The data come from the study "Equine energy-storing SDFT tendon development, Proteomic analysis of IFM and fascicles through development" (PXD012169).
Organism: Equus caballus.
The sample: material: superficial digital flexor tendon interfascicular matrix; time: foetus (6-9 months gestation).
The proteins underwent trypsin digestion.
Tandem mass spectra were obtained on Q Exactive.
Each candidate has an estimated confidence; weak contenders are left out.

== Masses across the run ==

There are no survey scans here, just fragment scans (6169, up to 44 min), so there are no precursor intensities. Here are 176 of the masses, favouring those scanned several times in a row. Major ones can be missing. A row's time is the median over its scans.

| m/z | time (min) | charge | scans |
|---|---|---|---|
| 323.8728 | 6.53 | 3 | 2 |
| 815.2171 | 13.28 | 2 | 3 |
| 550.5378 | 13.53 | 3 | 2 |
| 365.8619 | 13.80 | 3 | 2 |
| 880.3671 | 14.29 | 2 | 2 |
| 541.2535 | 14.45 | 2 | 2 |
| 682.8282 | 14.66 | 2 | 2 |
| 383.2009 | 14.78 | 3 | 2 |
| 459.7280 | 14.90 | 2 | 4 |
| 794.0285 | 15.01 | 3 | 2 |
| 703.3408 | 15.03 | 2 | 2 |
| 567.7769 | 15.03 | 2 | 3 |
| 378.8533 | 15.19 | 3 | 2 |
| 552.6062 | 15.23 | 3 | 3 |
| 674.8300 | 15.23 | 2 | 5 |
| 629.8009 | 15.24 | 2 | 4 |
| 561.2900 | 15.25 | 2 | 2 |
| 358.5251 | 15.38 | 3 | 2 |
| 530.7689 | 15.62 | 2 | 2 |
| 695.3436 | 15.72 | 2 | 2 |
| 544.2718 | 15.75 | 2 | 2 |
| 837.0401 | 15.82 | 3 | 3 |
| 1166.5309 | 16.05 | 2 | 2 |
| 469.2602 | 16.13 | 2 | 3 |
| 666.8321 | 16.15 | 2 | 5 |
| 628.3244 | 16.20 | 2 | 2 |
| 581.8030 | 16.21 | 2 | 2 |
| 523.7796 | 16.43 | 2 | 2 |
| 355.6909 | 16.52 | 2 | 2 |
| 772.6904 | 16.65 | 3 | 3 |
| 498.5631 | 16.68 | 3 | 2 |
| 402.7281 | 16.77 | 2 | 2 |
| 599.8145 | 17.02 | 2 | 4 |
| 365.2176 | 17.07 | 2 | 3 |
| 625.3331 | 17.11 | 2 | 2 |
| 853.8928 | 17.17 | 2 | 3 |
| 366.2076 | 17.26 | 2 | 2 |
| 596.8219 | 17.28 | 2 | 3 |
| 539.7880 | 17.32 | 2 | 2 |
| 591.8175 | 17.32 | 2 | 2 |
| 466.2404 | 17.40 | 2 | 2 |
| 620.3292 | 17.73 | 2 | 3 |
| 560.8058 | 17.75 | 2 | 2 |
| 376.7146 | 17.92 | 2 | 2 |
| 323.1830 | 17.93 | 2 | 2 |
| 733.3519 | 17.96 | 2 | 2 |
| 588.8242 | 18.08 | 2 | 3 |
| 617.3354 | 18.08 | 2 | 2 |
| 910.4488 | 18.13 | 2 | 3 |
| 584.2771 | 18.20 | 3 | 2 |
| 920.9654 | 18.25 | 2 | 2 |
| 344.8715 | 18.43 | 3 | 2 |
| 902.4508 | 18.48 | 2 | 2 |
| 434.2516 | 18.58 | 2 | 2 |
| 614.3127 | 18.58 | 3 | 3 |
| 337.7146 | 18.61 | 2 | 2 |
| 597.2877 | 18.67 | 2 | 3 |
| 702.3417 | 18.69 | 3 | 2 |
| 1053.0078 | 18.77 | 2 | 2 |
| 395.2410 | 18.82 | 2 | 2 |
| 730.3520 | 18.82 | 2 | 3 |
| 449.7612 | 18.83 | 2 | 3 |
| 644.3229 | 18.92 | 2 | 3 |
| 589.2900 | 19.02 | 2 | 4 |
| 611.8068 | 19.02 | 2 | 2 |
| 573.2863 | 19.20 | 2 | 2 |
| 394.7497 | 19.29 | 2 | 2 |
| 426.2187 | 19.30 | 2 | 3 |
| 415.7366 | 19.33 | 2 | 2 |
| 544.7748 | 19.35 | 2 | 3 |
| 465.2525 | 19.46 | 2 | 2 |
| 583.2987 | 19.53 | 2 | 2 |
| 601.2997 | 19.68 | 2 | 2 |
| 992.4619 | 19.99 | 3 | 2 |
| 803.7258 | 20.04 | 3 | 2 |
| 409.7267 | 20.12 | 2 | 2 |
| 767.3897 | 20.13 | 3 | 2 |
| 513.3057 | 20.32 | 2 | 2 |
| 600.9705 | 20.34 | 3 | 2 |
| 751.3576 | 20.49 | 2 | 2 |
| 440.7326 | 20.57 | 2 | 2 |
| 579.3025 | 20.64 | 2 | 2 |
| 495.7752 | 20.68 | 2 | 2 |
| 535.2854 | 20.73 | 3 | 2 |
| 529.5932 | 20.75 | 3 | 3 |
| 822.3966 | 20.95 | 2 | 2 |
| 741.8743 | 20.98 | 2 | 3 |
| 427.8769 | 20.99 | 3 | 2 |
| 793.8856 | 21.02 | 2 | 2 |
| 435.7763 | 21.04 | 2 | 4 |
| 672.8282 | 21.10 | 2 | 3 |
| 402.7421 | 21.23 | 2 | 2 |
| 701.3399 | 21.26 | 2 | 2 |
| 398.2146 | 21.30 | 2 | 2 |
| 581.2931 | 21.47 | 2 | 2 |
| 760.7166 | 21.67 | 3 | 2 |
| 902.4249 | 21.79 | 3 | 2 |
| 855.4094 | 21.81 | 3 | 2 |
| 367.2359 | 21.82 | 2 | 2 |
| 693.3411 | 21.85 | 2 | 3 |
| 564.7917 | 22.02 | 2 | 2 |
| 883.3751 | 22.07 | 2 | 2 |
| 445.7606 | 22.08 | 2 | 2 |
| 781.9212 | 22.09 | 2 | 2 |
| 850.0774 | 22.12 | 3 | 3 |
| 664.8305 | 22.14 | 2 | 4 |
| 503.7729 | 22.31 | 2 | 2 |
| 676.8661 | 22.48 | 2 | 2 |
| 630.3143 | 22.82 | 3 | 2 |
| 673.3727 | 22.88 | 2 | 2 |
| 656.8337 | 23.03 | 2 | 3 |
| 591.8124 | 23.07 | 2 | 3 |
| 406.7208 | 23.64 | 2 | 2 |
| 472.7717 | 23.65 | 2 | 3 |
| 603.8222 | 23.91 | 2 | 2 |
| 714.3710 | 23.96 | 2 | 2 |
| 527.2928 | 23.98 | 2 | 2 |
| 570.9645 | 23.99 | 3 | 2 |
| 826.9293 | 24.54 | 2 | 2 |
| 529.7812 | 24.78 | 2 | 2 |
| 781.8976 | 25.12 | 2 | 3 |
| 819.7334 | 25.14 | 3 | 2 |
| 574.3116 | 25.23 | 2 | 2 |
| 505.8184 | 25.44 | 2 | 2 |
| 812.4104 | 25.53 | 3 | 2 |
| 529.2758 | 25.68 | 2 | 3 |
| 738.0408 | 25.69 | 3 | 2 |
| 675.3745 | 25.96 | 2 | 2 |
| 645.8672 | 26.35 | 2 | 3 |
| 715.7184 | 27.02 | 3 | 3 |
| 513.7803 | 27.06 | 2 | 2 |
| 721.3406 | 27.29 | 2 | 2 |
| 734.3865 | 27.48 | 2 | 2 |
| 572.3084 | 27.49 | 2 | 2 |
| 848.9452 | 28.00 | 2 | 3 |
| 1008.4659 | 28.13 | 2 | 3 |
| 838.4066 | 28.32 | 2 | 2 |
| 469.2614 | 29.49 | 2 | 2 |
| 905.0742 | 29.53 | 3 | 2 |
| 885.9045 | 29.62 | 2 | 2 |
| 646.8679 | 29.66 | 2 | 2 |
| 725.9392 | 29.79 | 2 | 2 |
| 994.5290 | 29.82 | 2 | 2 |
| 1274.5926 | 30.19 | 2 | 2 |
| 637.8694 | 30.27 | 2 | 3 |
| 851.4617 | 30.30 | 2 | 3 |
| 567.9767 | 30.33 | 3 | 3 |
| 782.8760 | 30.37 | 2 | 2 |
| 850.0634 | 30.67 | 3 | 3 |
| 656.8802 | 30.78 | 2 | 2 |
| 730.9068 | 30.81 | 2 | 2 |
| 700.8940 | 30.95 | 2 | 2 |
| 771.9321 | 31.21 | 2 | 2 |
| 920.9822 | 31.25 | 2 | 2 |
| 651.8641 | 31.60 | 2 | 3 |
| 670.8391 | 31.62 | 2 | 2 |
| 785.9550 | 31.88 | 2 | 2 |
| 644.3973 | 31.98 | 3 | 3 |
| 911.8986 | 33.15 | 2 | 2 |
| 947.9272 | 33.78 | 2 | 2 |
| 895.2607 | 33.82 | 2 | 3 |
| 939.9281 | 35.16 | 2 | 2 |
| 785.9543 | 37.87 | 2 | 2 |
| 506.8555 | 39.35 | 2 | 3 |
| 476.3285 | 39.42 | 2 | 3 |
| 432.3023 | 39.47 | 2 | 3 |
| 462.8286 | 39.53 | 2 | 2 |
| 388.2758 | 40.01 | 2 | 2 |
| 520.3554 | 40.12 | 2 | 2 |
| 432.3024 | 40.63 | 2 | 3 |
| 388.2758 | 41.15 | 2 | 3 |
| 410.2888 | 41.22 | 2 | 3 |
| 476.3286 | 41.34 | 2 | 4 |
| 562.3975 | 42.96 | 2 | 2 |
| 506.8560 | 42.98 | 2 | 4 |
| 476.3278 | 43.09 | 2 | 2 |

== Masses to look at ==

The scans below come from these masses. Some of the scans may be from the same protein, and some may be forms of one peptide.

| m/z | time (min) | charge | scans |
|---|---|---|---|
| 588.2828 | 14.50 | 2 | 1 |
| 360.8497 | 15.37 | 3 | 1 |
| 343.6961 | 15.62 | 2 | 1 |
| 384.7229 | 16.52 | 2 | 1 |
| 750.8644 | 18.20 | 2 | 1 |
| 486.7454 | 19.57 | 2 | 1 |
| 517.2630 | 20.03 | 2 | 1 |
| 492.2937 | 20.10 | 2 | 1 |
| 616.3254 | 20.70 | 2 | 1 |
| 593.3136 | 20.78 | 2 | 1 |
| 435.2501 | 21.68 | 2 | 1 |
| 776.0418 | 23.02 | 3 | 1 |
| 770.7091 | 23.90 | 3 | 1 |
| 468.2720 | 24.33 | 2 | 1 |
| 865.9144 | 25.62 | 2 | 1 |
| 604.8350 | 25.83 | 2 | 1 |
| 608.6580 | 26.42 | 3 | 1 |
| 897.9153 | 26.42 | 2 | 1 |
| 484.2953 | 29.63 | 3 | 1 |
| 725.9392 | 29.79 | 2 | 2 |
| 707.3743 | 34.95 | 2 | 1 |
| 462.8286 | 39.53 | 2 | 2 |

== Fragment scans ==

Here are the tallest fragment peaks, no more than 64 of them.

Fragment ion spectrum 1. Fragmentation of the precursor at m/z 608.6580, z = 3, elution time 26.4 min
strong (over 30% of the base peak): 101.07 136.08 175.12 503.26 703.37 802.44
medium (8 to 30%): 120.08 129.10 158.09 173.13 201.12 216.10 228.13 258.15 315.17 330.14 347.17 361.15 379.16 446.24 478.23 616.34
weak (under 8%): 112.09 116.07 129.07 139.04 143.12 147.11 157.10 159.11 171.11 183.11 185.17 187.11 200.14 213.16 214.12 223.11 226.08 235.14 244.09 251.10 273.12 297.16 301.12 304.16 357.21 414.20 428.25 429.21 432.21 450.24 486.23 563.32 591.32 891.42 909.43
Candidates, best first:
- YSQVISSSGIVSLGVGDR 0.99
Protein: Collagen alpha-3(VI) chain (COL6A3, A0A5F5PTP6)
Fragment annotation: 503.26 (y(5)); 703.37 (y(7)); 175.12 (y(1)); 136.08 (imm Y); 802.44 (y(8)); 101.07 (imm Q); 616.34 (y(6)); 173.13 (internal IS-CO); 478.23 (b(4)); 379.16 (b(3)); 347.17 (y(3)); 330.14 (y(3)-NH3); 129.10 (internal GV-CO); 158.09 (y(1)-NH3); 201.12 (internal IS); 446.24 (y(4)); 361.15 (b(3)-H2O); 258.15 (internal SGI); 216.10 (internal SQ); 315.17 (internal SQV); 228.13 (internal QV); 143.12 (internal GI-CO); 486.23 (y(5)-NH3); 450.24 (a(4)); 183.11 (internal IS-H2O); 273.12 (y(2)-NH3); 591.32 (b(5)); 200.14 (internal QV-CO); 187.11 (internal VS); 223.11 (a(2)); 251.10 (b(2)); 159.11 (internal VS-CO); 891.42 (b(9)-H2O); 909.43 (b(9)); 297.16 (internal SQV-H2O); 112.09 (imm R-NH3); 428.25 (internal SQVI); 157.10 (internal GV); 171.11 (internal GI); 357.21 (internal SGIV); 563.32 (a(5)); 185.17 (internal VI-CO); 429.21 (y(4)-NH3); 213.16 (internal VI); 214.12 (internal GVG)

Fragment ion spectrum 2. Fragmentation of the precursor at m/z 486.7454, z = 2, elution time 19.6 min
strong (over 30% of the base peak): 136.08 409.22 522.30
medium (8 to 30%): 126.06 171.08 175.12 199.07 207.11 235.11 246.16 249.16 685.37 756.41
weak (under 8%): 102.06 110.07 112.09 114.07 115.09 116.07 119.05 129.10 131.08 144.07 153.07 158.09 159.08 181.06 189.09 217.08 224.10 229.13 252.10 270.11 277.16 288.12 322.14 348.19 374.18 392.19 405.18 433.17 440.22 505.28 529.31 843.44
Candidates, best first:
- ESAYLYAR 0.99
Protein: Mimecan (OGN, F6PVJ6)
Fragment annotation: 136.08 (imm Y); 522.30 (y(4)); 409.22 (y(3)); 175.12 (y(1)); 685.37 (y(5)); 199.07 (b(2)-H2O); 207.11 (internal AY-CO); 246.16 (y(2)); 756.41 (y(6)); 249.16 (internal YL-CO); 235.11 (internal AY); 229.13 (y(2)-NH3); 102.06 (a(1)); 189.09 (a(2)); 392.19 (y(3)-NH3); 277.16 (internal YL); 158.09 (y(1)-NH3); 270.11 (b(3)-H2O); 843.44 (y(7)); 131.08 (internal SA-CO); 348.19 (internal AYL); 112.09 (imm R-NH3); 217.08 (b(2)); 505.28 (y(4)-NH3); 288.12 (b(3)); 322.14 (internal SAY); 159.08 (internal SA); 433.17 (b(4)-H2O); 440.22 (internal YLY)

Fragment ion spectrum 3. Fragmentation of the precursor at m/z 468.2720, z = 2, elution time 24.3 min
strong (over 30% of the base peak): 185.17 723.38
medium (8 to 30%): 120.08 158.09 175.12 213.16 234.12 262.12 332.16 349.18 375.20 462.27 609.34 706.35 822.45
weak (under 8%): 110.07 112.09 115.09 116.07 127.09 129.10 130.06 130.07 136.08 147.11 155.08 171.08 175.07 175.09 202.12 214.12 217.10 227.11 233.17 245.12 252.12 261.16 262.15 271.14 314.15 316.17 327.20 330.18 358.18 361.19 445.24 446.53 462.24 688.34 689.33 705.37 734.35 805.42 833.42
Candidates, best first:
- LVNFLSSR 0.99
Protein: Collagen alpha-3(VI) chain (COL6A3, A0A5F5PTP6)
Fragment annotation: 185.17 (a(2)); 723.38 (y(6)); 213.16 (b(2)); 462.27 (y(4)); 234.12 (internal NF-CO); 349.18 (y(3)); 175.12 (y(1)); 120.08 (imm F); 609.34 (y(5)); 262.12 (internal NF); 706.35 (y(6)-NH3); 822.45 (y(7)); 375.20 (internal NFL); 332.16 (y(3)-NH3); 158.09 (y(1)-NH3); 214.12 (internal VN); 245.12 (y(2)-NH3); 327.20 (b(3)); 262.15 (y(2)); 112.09 (imm R-NH3); 233.17 (internal FL-CO); 445.24 (y(4)-NH3); 705.37 (y(6)-H2O); 805.42 (y(7)-NH3); 361.19 (internal VNF); 261.16 (internal FL); 175.07 (internal SS); 462.24 (internal NFLS)

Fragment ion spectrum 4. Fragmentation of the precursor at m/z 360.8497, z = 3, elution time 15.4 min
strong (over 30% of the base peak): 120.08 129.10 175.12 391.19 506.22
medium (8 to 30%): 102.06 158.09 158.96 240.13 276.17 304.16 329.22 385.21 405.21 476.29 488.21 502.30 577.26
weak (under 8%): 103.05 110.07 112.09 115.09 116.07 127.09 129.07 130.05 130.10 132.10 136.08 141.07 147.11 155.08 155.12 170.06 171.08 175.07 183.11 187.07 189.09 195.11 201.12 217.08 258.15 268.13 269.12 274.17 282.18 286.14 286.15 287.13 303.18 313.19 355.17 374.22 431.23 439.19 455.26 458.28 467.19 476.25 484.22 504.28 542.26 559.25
Candidates, best first:
- FKEVADSER 0.98
Protein: Cytoskeleton associated protein 4 (CKAP4, F6VUR4)
Fragment annotation: 120.08 (imm F); 175.12 (y(1)); 391.19 (y(3)); 506.22 (y(4)); 476.29 (a(4)); 102.06 (imm E); 304.16 (y(2)); 405.21 (b(3)); 158.09 (y(1)-NH3); 276.17 (b(2)); 240.13 (internal KE-H2O); 488.21 (y(4)-H2O); 577.26 (y(5)); 112.09 (imm R-NH3); 189.09 (internal SE-CO); 217.08 (internal SE); 504.28 (b(4)); 286.14 (internal VAD); 287.13 (y(2)-NH3); 559.25 (y(5)-H2O); 286.15 (y(2)-H2O); 187.07 (internal AD); 258.15 (internal KE); 355.17 (precursor-NH3³⁺)

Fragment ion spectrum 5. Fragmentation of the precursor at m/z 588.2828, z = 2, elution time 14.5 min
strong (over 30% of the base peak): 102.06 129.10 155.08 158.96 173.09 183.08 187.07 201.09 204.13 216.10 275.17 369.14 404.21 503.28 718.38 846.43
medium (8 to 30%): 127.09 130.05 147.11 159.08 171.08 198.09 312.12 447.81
Candidates, best first:
- EAEGASQVEAGK 0.99
Protein: Caldesmon 1 (CALD1, A0A3Q2HWP2)
Fragment annotation: 102.06 (a(1)); 173.09 (a(2)); 183.08 (b(2)-H2O); 187.07 (internal EG); 275.17 (y(3)); 201.09 (b(2)); 204.13 (y(2)); 404.21 (y(4)); 129.10 (y(1)-H2O); 216.10 (internal SQ); 718.38 (y(7)); 503.28 (y(5)); 369.14 (b(4)-H2O); 846.43 (y(9)); 312.12 (b(3)-H2O); 147.11 (y(1)); 198.09 (internal SQ-H2O); 159.08 (internal AS)

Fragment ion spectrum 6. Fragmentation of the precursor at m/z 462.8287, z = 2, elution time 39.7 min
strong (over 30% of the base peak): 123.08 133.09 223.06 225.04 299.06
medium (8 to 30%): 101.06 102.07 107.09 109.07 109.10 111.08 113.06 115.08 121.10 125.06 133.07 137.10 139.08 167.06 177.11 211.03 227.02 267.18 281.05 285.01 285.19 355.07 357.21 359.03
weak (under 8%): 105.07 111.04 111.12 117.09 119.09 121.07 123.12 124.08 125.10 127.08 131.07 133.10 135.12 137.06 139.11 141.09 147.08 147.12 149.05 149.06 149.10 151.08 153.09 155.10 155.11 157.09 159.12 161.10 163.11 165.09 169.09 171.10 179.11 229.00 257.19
Candidates, best first: unidentified

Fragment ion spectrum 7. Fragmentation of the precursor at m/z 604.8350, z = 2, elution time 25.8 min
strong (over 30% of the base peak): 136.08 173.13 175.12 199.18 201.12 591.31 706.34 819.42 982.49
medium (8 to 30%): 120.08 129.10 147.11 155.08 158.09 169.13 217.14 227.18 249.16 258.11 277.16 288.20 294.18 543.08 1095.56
Candidates, best first:
- ILYLDSSELR 0.99
Protein: Extended synaptotagmin-1 (ESYT1, A0A9L0S221)
Fragment annotation: 136.08 (imm Y); 199.18 (a(2)); 982.49 (y(8)); 591.31 (y(5)); 706.34 (y(6)); 819.42 (y(7)); 175.12 (y(1)); 227.18 (b(2)); 288.20 (y(2)); 249.16 (internal LY-CO); 158.09 (y(1)-NH3); 277.16 (internal LY); 1095.56 (y(9))

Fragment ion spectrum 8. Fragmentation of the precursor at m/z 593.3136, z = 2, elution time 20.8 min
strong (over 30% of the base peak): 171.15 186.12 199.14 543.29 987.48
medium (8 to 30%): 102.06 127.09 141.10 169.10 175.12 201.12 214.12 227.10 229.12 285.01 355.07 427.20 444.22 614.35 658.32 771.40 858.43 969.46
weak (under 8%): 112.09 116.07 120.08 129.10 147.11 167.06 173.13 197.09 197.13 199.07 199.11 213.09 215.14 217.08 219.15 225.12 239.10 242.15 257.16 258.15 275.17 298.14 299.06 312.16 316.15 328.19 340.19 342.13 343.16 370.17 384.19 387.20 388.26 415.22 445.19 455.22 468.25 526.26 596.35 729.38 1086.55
Candidates, best first:
- VVESLDVGPDR 0.99
Protein: Collagen alpha-3(VI) chain (COL6A3, A0A5F5PTP6)
Fragment annotation: 171.15 (a(2)); 543.29 (y(5)); 199.14 (b(2)); 987.48 (y(9)); 175.12 (y(1)); 858.43 (y(8)); 444.22 (y(4)); 658.32 (y(6)); 427.20 (y(4)-NH3); 229.12 (internal VE); 969.46 (y(9)-H2O); 201.12 (internal SL); 102.06 (imm E); 771.40 (y(7)); 370.17 (y(3)-NH3); 316.15 (internal VES); 1086.55 (y(10)); 199.07 (internal ES-H2O); 387.20 (y(3)); 213.09 (internal PD); 328.19 (b(3)); 217.08 (internal ES); 112.09 (imm R-NH3); 526.26 (y(5)-NH3); 298.14 (internal VES-H2O); 445.19 (internal ESLD); 415.22 (b(4)); 173.13 (internal SL-CO)

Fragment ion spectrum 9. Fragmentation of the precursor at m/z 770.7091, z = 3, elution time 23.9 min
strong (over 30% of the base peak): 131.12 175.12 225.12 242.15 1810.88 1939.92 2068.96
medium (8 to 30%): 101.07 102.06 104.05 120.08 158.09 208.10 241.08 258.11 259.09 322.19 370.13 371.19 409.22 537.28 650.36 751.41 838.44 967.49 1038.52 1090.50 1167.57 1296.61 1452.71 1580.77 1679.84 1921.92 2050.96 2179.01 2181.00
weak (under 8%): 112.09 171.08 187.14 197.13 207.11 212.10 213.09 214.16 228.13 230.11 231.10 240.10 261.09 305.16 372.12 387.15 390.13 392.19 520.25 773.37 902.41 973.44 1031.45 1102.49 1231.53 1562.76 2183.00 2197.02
Candidates, best first:
- LQEEMVQREEAESTLQSFR 0.99
Protein: Vimentin (VIM, F7B5C4)
Fragment annotation: 2068.96 (y(17)); 242.15 (b(2)); 1939.92 (y(16)); 175.12 (y(1)); 225.12 (b(2)-NH3); 1810.88 (y(15)); 838.44 (y(7)); 1090.50 (y(18)-NH3²⁺); 102.06 (imm E); 1038.52 (y(9)); 1679.84 (y(14)); 259.09 (internal EE); 537.28 (y(4)); 241.08 (internal EE-H2O); 120.08 (imm F); 101.07 (imm Q); 650.36 (y(5)); 967.49 (y(8)); 2050.96 (y(17)-H2O); 751.41 (y(6)); 1580.77 (y(13)); 1296.61 (y(11)); 2179.01 (y(18)-H2O); 1452.71 (y(12)); 258.11 (internal QE); 409.22 (y(3)); 158.09 (y(1)-NH3); 1167.57 (y(10)); 371.19 (b(3)); 322.19 (y(2)); 104.05 (imm M); 1921.92 (y(16)-H2O); 390.13 (internal EEM); 305.16 (y(2)-NH3); 214.16 (a(2)); 2197.02 (y(18)); 392.19 (y(3)-NH3); 112.09 (imm R-NH3); 372.12 (internal EEM-H2O); 240.10 (internal QE-H2O); 231.10 (internal EE-CO); 520.25 (y(4)-NH3); 387.15 (internal QEE); 228.13 (internal VQ); 230.11 (internal QE-CO); 1562.76 (y(13)-H2O); 261.09 (internal EM)

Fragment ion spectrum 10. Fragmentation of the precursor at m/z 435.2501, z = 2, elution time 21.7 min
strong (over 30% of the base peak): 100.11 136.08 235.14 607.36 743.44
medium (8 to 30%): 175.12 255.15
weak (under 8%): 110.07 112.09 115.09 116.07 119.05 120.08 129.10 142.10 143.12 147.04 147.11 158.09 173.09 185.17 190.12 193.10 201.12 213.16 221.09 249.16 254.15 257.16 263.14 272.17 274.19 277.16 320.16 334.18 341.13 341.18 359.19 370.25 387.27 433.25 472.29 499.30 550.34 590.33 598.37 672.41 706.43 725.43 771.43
Candidates, best first:
- YVGYLVR 0.99
Protein: Collagen alpha-3(VI) chain (COL6A3, A0A5F5PTP6)
Fragment annotation: 136.08 (imm Y); 607.36 (y(5)); 235.14 (a(2)); 175.12 (y(1)); 706.43 (y(6)); 334.18 (internal GYL); 221.09 (internal GY); 257.16 (y(2)-NH3); 185.17 (internal LV-CO); 193.10 (internal GY-CO); 158.09 (y(1)-NH3); 387.27 (y(3)); 263.14 (b(2)); 112.09 (imm R-NH3); 320.16 (b(3)); 370.25 (y(3)-NH3); 213.16 (internal LV); 274.19 (y(2)); 550.34 (y(4)); 249.16 (internal YL-CO); 433.25 (internal VGYL); 277.16 (internal YL); 590.33 (y(5)-NH3)

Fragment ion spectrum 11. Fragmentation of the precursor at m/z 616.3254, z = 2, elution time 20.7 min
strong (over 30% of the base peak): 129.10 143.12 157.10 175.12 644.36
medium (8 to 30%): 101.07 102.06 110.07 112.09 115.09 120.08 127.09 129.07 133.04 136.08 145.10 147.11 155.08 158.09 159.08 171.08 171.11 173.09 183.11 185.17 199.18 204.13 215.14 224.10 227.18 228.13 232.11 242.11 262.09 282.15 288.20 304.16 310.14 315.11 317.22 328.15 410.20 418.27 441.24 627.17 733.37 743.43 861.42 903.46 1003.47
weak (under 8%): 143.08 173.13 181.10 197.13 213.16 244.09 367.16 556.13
Candidates, best first:
- GVATC[Carbamidomethyl]VPETLGK 0.99
Protein: Complement component C1q receptor (CD93, F6TH29)
Fragment annotation: 129.10 (a(2)); 644.36 (y(6)); 157.10 (b(2)); 418.27 (y(4)); 147.11 (y(1)); 204.13 (y(2)); 328.15 (internal PET); 133.04 (imm C(cam)); 228.13 (b(3)); 743.43 (y(7)); 310.14 (internal PET-H2O); 317.22 (y(3)); 441.24 (internal PETL); 102.06 (imm E); 903.46 (y(8))

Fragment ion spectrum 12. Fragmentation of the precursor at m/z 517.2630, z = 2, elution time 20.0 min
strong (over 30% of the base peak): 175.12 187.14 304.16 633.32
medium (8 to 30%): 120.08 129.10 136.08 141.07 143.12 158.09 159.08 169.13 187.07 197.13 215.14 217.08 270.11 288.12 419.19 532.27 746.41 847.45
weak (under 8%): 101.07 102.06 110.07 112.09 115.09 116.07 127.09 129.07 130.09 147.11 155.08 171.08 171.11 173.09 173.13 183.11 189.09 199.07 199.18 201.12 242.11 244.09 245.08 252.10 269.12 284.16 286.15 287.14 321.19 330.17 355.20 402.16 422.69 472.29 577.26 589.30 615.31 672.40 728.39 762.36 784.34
Candidates, best first:
- ADTLTLDER 0.99
Protein: Septin 9 (SEPTIN9, A0A3Q2I0C5)
Fragment annotation: 304.16 (y(2)); 633.32 (y(5)); 187.14 (internal TL-CO); 175.12 (y(1)); 187.07 (b(2)); 270.11 (b(3)-H2O); 288.12 (b(3)); 159.08 (a(2)); 746.41 (y(6)); 532.27 (y(4)); 215.14 (internal TL); 419.19 (y(3)); 197.13 (internal TL-H2O); 217.08 (internal DT); 847.45 (y(7)); 158.09 (y(1)-NH3); 112.09 (imm R-NH3); 102.06 (imm E); 199.07 (internal DT-H2O); 287.14 (y(2)-NH3); 402.16 (y(3)-NH3); 330.17 (internal DTL); 245.08 (internal DE); 189.09 (internal DT-CO); 728.39 (y(6)-H2O); 615.31 (y(5)-H2O); 286.15 (y(2)-H2O)

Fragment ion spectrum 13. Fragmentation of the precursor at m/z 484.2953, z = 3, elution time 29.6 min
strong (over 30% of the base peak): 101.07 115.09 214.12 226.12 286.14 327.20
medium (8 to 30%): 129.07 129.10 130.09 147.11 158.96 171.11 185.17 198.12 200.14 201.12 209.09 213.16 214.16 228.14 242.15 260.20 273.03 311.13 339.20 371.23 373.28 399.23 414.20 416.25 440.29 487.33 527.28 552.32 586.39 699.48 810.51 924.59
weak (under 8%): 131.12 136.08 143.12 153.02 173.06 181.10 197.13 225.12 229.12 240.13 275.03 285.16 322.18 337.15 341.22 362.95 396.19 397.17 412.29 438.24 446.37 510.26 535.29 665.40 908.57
Candidates, best first:
- IGDLQPQIVNLLK 0.99
Protein: Collagen alpha-3(VI) chain (COL6A3, A0A5F5PTP6)
Fragment annotation: 286.14 (b(3)); 327.20 (internal IVN); 101.07 (imm Q); 147.11 (y(1)); 371.23 (a(4)); 586.39 (y(5)); 699.48 (y(6)); 130.09 (y(1)-NH3); 260.20 (y(2)); 487.33 (y(4)); 339.20 (internal LQP); 129.10 (y(1)-H2O); 399.23 (b(4)); 527.28 (b(5)); 924.59 (y(8)); 440.29 (internal IVNL); 373.28 (y(3)); 171.11 (b(2)); 552.32 (internal PQIVN); 810.51 (y(7)-NH3); 414.20 (internal GDLQ); 341.22 (internal QIV); 510.26 (b(5)-NH3); 665.40 (internal PQIVNL); 143.12 (a(2))

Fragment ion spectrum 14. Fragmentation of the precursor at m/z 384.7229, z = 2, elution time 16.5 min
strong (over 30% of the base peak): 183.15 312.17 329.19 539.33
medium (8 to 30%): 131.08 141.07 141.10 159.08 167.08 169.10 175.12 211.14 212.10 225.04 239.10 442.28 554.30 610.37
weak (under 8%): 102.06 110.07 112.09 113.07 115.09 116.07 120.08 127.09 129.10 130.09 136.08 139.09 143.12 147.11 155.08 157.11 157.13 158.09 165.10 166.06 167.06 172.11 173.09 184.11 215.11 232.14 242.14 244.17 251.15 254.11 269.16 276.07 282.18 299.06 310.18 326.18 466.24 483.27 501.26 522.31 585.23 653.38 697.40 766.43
Candidates, best first:
- ASAPLPGR 0.99
Protein: Heat shock protein beta-6 (HSPB6, A0A3Q2HPI8)
Fragment annotation: 329.19 (y(3)); 539.33 (y(5)); 183.15 (internal PL-CO); 312.17 (y(3)-NH3); 175.12 (y(1)); 141.07 (b(2)-H2O); 211.14 (internal PL); 442.28 (y(4)); 131.08 (a(2)); 212.10 (b(3)-H2O); 159.08 (b(2)); 141.10 (internal AP-CO); 169.10 (internal AP); 610.37 (y(6)); 155.08 (internal PG); 112.09 (imm R-NH3); 158.09 (y(1)-NH3); 232.14 (y(2)); 697.40 (y(7)); 127.09 (internal PG-CO); 215.11 (y(2)-NH3); 522.31 (y(5)-NH3); 157.11 (y(1)-H2O); 282.18 (internal APL)

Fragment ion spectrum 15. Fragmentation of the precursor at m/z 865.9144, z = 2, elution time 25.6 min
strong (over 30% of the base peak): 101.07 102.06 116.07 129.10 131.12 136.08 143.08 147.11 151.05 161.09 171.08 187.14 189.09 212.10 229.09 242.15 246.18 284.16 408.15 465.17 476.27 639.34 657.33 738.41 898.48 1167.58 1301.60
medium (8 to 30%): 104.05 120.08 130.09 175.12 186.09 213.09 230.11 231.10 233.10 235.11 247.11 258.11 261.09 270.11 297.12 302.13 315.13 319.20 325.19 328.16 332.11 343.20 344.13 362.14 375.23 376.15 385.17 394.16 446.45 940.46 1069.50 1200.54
Candidates, best first:
- STLQTMESDVYTEVK 0.99
Protein: Cytoskeleton associated protein 4 (CKAP4, F6VUR4)
Fragment annotation: 284.16 (b(3)-H2O); 171.08 (b(2)-H2O); 189.09 (b(2)); 476.27 (y(4)); 101.07 (imm Q); 639.34 (y(5)); 147.11 (y(1)); 246.18 (y(2)); 129.10 (y(1)-H2O); 161.09 (a(2)); 102.06 (imm E); 136.08 (imm Y); 738.41 (y(6)); 1301.60 (y(11)); 1069.50 (y(9)); 104.05 (imm M); 1200.54 (y(10)); 940.46 (y(8)); 375.23 (y(3)); 130.09 (y(1)-NH3); 302.13 (internal SDV); 343.20 (internal TLQ); 332.11 (internal ESD); 376.15 (internal YTE-H2O); 325.19 (internal TLQ-H2O); 344.13 (internal TME-H2O); 394.16 (internal YTE); 362.14 (internal TME)

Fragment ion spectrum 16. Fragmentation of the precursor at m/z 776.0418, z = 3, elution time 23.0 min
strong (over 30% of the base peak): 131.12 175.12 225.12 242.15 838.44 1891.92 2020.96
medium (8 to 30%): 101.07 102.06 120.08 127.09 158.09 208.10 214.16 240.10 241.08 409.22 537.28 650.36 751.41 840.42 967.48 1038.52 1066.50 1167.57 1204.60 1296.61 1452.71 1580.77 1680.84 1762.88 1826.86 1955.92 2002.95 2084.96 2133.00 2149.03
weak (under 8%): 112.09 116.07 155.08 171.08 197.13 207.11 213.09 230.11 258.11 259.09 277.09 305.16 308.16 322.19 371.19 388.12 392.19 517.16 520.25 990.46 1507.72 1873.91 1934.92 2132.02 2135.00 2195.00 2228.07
Compared with scan 9, this peptide measures about 16.00 Da heavier. Recurring here: that scan's y(6), y(7), y(8), y(9), y(10), y(11), y(12) and y(13). Moved by the same mass: scan 9's y(15) to 1826.86, y(16) to 1955.92, y(17) to 2084.96.
Candidates, best first:
- LQEEM[Oxidation]VQREEAESTLQSFR 0.99
Protein: Vimentin (VIM, F7B5C4)
Fragment annotation: 2020.96 (y(17)-CH4SO); 242.15 (b(2)); 175.12 (y(1)); 225.12 (b(2)-NH3); 838.44 (y(7)); 1891.92 (y(16)-CH4SO); 537.28 (y(4)); 2084.96 (y(17)); 1762.88 (y(15)-CH4SO); 1038.52 (y(9)); 102.06 (imm E); 650.36 (y(5)); 101.07 (imm Q); 751.41 (y(6)); 967.48 (y(8)); 840.42 (y(14)²⁺); 409.22 (y(3)); 1580.77 (y(13)); 241.08 (internal EE-H2O); 120.08 (imm F); 1452.71 (y(12)); 214.16 (a(2)); 1826.86 (y(15)); 1167.57 (y(10)); 2149.03 (y(18)-CH4SO); 1955.92 (y(16)); 240.10 (internal QE-H2O); 1296.61 (y(11)); 158.09 (y(1)-NH3); 112.09 (imm R-NH3); 258.11 (internal QE); 305.16 (y(2)-NH3); 277.09 (internal EM[Oxidation]); 2195.00 (y(18)-H2O); 520.25 (y(4)-NH3); 392.19 (y(3)-NH3); 322.19 (y(2)); 230.11 (internal QE-CO); 259.09 (internal EE); 371.19 (b(3))

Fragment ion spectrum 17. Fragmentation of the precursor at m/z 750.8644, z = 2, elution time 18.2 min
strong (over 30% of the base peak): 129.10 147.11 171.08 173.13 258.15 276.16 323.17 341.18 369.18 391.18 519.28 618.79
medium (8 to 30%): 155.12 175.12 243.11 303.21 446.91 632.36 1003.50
Candidates, best first:
- [Gln->pyro-Glu]-QGSIEENQIKDEK 0.99
Protein: Caldesmon 1 (CALD1, A0A3Q2HWP2)
Fragment annotation: 341.18 (a(4)); 129.10 (y(1)-H2O); 258.15 (y(2)-H2O); 369.18 (b(4)); 391.18 (y(3)); 276.16 (y(2)); 519.28 (y(4)); 147.11 (y(1)); 243.11 (internal NQ); 1003.50 (y(8)); 632.36 (y(5))

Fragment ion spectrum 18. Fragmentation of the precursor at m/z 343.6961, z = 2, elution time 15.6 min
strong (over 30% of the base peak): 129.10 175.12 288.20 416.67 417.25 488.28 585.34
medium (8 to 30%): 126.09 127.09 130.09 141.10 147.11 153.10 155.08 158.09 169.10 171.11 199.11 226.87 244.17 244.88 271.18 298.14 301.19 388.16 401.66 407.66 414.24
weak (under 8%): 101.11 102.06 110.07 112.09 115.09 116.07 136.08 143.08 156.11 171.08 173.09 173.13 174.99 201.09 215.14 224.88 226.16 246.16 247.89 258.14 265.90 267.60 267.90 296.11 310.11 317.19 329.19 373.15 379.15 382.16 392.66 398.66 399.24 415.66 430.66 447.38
Candidates, best first:
- TPAGVNK 0.95
Protein: Transcription activation suppressor family member 2 (TASOR2, A0A3Q2I2D0)
Fragment annotation: 488.28 (y(5)); 585.34 (y(6)); 129.10 (y(1)-H2O); 417.25 (y(4)); 171.11 (a(2)); 147.11 (y(1)); 199.11 (b(2)); 130.09 (y(1)-NH3); 399.24 (y(4)-H2O); 101.11 (imm K)

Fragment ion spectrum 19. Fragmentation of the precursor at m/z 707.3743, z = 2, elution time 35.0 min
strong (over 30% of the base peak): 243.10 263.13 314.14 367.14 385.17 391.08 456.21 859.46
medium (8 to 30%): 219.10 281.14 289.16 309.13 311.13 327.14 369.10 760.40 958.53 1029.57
Candidates, best first:
- [Acetyl]-AEAAAVVAESLAGGR 0.99
Protein: Exosome complex component RRP40 (EXOSC3, A0A3Q2H9D7)
Fragment annotation: 385.17 (b(4)); 314.14 (b(3)); 859.46 (y(9)); 243.10 (b(2)); 456.21 (b(5)); 760.40 (y(8)); 958.53 (y(10)); 1029.57 (y(11)); 289.16 (y(3))

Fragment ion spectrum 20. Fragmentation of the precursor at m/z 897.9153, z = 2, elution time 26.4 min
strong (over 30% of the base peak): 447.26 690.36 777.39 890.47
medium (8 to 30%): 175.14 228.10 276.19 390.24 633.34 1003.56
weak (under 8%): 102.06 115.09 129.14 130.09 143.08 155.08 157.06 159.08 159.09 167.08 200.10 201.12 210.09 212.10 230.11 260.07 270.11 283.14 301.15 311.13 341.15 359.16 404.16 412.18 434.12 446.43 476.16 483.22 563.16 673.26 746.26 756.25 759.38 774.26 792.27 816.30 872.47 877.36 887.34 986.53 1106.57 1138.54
Candidates, best first: not identified

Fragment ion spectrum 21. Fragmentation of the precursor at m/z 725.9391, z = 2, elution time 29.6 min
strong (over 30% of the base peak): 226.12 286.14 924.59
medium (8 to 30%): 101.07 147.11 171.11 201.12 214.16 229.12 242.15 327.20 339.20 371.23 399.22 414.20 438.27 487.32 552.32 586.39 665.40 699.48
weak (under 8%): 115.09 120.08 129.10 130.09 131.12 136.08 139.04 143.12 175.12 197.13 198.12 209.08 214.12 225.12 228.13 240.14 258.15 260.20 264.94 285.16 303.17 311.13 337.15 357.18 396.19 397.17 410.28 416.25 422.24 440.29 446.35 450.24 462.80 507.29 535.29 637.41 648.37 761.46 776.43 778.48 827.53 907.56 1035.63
Same neutral mass as scan 13, at another charge and at about the same time. Shared peaks include that scan's b(3), b(4), y(1), y(2), y(4), y(5), y(6) and y(8).
Candidates, best first:
- IGDLQPQIVNLLK 0.99
Protein: Collagen alpha-3(VI) chain (COL6A3, A0A5F5PTP6)
Fragment annotation: 286.14 (b(3)); 924.59 (y(8)); 339.20 (internal LQP); 371.23 (a(4)); 665.40 (internal PQIVNL); 101.07 (imm Q); 487.32 (y(4)); 586.39 (y(5)); 438.27 (internal PQIV); 327.20 (internal IVN); 552.32 (internal PQIVN); 414.20 (internal GDLQ); 171.11 (b(2)); 147.11 (y(1)); 399.22 (b(4)); 699.48 (y(6)); 130.09 (y(1)-NH3); 258.15 (a(3)); 260.20 (y(2)); 440.29 (internal IVNL); 129.10 (y(1)-H2O); 1035.63 (y(9)-NH3); 462.80 (y(8)²⁺); 357.18 (internal DLQ); 907.56 (y(8)-NH3); 143.12 (a(2)); 827.53 (y(7))

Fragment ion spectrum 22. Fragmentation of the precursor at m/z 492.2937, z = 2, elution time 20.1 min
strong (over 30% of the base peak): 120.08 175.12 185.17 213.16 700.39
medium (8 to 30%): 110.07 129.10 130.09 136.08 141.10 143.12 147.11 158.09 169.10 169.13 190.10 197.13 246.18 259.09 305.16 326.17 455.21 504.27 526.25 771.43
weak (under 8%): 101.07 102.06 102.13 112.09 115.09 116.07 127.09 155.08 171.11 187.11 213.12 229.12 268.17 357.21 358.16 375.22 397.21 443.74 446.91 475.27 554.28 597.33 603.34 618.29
Candidates, best first:
- VIAPVEEVK 0.99
Protein: Platelet endothelial cell adhesion molecule (PECAM, A7LKP4)
Fragment annotation: 185.17 (a(2)); 213.16 (b(2)); 700.39 (y(6)); 771.43 (y(7)); 129.10 (y(1)-H2O); 455.21 (internal PVEE); 169.13 (internal PV-CO); 326.17 (internal PVE); 197.13 (internal PV); 147.11 (y(1)); 504.27 (y(4)); 246.18 (y(2)); 169.10 (internal AP); 130.09 (y(1)-NH3); 141.10 (internal AP-CO); 259.09 (internal EE); 603.34 (y(5)); 357.21 (y(3)-H2O); 358.16 (internal VEE); 397.21 (internal APVE); 102.06 (imm E); 554.28 (internal PVEEV); 375.22 (y(3)); 268.17 (internal APV); 229.12 (internal VE)

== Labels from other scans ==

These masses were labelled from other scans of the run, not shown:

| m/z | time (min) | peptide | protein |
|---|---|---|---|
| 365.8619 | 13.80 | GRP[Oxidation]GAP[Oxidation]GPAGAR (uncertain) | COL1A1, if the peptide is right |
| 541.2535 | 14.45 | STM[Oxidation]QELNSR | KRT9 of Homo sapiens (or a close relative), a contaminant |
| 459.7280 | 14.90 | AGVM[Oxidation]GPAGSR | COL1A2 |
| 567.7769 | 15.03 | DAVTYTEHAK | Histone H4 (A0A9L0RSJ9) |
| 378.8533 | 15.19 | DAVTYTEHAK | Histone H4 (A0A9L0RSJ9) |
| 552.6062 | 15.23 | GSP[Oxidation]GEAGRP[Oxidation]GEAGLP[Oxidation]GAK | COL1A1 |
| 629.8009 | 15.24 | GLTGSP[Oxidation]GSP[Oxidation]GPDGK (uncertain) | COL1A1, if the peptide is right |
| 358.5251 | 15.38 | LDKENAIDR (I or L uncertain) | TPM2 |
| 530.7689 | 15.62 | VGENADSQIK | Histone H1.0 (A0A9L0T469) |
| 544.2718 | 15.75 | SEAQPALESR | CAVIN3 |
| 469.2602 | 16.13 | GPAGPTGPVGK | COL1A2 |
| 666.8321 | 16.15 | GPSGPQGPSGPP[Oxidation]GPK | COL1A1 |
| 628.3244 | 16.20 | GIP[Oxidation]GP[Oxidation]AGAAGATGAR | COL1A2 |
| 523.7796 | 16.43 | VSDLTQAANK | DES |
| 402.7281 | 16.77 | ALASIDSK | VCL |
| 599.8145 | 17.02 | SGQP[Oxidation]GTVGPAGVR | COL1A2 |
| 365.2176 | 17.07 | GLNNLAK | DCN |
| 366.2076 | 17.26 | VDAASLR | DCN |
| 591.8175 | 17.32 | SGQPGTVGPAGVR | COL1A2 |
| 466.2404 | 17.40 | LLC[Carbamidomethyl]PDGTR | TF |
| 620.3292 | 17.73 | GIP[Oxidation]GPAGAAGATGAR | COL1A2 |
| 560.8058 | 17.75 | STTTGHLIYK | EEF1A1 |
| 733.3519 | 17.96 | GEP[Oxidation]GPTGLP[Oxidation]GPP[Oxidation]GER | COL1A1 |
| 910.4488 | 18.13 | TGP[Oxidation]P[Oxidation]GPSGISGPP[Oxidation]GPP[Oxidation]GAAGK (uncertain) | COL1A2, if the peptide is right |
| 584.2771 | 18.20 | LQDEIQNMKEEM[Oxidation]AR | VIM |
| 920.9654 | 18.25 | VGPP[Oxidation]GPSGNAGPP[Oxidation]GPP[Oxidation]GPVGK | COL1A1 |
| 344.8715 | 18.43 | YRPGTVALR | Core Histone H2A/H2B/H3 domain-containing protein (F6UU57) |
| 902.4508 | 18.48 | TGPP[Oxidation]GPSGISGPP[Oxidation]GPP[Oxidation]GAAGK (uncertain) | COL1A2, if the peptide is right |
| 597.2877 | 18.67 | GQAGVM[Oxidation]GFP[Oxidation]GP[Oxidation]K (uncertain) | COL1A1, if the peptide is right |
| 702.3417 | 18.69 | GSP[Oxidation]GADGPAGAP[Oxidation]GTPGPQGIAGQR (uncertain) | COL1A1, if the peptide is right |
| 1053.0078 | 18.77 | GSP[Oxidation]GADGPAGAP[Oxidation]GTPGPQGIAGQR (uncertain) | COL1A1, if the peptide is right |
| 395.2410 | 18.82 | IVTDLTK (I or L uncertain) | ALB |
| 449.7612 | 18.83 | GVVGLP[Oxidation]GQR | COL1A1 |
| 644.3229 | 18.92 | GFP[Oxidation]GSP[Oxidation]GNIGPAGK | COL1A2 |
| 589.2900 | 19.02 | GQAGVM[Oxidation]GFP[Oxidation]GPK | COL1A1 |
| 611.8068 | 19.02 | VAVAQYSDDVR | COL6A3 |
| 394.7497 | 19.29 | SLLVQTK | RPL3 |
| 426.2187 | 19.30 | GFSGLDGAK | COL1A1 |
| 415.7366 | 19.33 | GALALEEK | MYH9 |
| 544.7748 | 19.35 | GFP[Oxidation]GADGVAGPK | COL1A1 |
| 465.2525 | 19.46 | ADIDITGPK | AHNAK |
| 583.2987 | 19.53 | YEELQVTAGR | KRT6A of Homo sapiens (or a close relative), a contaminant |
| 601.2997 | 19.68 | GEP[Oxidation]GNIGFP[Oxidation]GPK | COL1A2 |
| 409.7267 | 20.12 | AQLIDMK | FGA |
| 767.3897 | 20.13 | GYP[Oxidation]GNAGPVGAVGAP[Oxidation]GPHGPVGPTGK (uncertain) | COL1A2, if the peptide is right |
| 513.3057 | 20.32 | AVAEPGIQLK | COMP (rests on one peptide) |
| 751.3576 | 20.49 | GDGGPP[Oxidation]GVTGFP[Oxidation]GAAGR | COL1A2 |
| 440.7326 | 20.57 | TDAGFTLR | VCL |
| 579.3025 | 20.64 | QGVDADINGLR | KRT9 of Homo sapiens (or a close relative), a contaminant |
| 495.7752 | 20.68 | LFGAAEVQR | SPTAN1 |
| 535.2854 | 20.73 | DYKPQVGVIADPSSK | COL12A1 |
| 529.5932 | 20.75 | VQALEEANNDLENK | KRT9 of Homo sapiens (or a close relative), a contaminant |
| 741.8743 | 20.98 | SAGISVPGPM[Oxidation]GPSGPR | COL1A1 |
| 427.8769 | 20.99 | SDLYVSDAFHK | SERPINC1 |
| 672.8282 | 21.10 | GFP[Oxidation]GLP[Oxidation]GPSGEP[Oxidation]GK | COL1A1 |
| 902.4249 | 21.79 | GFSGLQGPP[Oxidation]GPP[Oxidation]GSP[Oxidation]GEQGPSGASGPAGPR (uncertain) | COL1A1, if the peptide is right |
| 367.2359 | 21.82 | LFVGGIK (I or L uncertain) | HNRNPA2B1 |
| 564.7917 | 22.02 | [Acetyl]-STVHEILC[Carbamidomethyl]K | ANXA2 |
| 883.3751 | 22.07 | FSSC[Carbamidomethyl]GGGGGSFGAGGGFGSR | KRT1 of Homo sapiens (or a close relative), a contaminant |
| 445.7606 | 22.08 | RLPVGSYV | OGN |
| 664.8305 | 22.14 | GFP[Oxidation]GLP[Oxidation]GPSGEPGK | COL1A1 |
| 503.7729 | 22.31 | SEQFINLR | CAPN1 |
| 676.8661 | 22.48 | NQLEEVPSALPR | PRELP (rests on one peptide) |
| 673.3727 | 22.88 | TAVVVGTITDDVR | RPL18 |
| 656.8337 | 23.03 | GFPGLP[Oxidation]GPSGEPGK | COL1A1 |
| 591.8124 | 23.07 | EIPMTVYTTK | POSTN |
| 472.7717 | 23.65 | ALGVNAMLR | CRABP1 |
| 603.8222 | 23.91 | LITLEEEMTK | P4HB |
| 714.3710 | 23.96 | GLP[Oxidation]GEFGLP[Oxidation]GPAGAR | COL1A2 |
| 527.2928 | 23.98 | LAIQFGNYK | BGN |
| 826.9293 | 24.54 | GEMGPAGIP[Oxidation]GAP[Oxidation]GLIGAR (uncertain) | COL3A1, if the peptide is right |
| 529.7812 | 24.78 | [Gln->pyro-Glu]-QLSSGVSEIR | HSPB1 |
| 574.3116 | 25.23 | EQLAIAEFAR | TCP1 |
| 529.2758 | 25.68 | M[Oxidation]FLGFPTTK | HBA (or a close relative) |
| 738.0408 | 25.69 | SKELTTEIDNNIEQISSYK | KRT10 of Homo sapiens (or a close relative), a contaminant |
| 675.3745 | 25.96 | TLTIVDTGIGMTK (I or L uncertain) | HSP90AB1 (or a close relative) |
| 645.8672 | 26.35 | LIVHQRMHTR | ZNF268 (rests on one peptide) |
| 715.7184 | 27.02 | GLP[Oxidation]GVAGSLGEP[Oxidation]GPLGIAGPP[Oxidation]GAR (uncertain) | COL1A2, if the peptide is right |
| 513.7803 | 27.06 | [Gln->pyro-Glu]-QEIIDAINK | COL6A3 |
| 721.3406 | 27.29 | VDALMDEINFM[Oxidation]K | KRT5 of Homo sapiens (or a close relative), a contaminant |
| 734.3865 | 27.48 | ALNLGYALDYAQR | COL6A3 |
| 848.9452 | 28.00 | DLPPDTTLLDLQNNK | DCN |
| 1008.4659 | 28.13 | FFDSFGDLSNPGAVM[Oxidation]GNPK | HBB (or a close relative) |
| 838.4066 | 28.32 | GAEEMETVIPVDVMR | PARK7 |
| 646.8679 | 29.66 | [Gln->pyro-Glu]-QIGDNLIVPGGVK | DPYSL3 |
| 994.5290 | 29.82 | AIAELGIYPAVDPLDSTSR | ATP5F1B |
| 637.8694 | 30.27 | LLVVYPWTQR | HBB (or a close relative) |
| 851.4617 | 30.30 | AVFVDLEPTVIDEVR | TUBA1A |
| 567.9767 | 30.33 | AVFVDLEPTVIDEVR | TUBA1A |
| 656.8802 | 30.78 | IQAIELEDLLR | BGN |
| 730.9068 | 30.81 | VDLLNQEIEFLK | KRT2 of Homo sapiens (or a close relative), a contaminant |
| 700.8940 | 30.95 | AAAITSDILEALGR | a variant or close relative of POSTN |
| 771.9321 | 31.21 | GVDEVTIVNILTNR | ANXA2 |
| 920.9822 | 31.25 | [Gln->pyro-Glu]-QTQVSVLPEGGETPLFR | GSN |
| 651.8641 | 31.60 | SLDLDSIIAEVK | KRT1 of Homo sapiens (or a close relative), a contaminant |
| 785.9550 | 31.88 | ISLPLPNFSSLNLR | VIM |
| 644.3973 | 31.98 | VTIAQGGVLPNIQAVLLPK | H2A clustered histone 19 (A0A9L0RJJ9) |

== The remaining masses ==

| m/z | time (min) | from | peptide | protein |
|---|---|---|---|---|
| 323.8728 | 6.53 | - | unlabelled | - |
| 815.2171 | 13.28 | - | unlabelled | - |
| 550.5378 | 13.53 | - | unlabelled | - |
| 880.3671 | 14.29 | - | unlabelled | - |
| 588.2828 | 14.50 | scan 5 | EAEGASQVEAGK | CALD1 |
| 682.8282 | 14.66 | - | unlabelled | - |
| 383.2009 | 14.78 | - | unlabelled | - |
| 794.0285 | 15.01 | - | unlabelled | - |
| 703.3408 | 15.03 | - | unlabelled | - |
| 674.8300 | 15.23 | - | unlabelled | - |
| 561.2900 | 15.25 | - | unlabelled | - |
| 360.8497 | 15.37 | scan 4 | FKEVADSER | CKAP4 |
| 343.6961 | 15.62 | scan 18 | TPAGVNK | TASOR2 |
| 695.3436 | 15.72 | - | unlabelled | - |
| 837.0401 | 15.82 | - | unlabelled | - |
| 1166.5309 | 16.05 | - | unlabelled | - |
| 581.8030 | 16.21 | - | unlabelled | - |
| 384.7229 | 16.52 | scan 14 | ASAPLPGR | HSPB6 |
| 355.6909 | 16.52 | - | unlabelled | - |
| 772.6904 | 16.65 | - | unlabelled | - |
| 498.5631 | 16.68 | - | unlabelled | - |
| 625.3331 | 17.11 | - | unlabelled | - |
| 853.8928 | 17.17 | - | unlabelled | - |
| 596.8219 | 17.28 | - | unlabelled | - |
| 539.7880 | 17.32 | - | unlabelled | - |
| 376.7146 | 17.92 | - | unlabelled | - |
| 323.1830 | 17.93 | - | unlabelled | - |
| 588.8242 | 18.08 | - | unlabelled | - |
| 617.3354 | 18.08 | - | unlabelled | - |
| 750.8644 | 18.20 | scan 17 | [Gln->pyro-Glu]-QGSIEENQIKDEK | CALD1 |
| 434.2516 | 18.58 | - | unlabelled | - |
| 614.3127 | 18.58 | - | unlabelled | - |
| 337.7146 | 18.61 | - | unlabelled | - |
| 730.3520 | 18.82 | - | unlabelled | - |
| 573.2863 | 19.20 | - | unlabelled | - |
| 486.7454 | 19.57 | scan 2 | ESAYLYAR | OGN |
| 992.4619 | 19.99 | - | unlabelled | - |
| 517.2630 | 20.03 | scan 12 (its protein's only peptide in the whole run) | ADTLTLDER | SEPTIN9 (rests on one peptide) |
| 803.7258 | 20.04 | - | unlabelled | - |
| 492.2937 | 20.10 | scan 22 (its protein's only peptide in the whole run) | VIAPVEEVK | PECAM (rests on one peptide) |
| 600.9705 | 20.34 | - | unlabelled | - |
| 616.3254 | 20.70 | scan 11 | GVATC[Carbamidomethyl]VPETLGK | CD93 |
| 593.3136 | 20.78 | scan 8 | VVESLDVGPDR | COL6A3 |
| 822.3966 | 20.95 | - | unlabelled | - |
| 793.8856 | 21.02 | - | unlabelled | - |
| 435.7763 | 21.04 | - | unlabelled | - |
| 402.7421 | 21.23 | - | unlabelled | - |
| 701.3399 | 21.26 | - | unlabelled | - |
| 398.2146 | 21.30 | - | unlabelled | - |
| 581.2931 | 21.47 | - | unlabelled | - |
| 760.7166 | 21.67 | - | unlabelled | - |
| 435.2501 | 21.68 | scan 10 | YVGYLVR | COL6A3 |
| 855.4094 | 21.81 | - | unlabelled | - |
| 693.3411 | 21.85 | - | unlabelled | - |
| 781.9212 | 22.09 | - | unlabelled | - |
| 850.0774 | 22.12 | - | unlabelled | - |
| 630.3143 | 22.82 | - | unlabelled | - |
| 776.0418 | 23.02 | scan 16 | LQEEM[Oxidation]VQREEAESTLQSFR | VIM |
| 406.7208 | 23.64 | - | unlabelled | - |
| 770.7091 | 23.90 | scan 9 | LQEEMVQREEAESTLQSFR | VIM |
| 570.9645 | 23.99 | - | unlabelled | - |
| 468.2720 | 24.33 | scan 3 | LVNFLSSR | COL6A3 |
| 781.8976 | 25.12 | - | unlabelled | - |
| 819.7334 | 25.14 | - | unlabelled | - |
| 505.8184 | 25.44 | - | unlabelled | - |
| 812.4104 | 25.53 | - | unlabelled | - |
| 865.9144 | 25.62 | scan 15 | STLQTMESDVYTEVK | CKAP4 |
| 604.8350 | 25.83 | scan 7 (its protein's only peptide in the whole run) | ILYLDSSELR | ESYT1 (rests on one peptide) |
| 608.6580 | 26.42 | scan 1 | YSQVISSSGIVSLGVGDR | COL6A3 |
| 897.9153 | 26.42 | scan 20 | unlabelled | - |
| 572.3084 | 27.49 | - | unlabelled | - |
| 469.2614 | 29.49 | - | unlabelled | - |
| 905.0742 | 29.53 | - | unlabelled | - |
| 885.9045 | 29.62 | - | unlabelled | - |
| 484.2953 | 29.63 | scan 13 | IGDLQPQIVNLLK | COL6A3 |
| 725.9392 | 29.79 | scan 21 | IGDLQPQIVNLLK | COL6A3 |
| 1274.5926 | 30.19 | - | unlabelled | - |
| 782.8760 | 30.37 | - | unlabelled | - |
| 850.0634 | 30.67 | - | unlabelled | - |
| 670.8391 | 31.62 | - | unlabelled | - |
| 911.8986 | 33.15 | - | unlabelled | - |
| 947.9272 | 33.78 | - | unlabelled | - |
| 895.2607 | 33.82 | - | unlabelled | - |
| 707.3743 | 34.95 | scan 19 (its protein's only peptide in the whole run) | [Acetyl]-AEAAAVVAESLAGGR | EXOSC3 (rests on one peptide) |
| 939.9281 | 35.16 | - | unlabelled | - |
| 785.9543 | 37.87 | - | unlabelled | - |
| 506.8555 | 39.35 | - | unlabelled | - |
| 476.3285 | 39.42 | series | probably a PEG-type polymer or detergent, one of a series 44.026 Da apart in neutral mass | - |
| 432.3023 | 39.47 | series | probably a PEG-type polymer or detergent, one of a series 44.026 Da apart in neutral mass | - |
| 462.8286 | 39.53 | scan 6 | unlabelled | - |
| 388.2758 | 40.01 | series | probably a PEG-type polymer or detergent, one of a series 44.026 Da apart in neutral mass | - |
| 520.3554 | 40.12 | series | probably a PEG-type polymer or detergent, one of a series 44.026 Da apart in neutral mass | - |
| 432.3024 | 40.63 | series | probably a PEG-type polymer or detergent, one of a series 44.026 Da apart in neutral mass | - |
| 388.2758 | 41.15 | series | probably a PEG-type polymer or detergent, one of a series 44.026 Da apart in neutral mass | - |
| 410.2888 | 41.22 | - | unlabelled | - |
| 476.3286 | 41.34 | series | probably a PEG-type polymer or detergent, one of a series 44.026 Da apart in neutral mass | - |
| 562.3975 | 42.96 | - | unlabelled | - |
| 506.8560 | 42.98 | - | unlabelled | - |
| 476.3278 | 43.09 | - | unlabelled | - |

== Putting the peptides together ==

- Scans 1, 3, 8, 10, 13 and 21: 5 peptides of Collagen alpha-3(VI) chain (COL6A3, A0A5F5PTP6). These scans cover residues 1108-1120, 1160-1170, 1665-1682, 2747-2753 and 2804-2811 of its 3273 residues.
- Scans 4 and 15: 2 peptides of Cytoskeleton associated protein 4 (CKAP4, F6VUR4). These scans cover residues 295-309 and 321-329 of its 586 residues.
- Scans 5 and 17: 2 peptides of Caldesmon 1 (CALD1, A0A3Q2HWP2). These scans cover residues 200-212 and 267-278 of its 537 residues.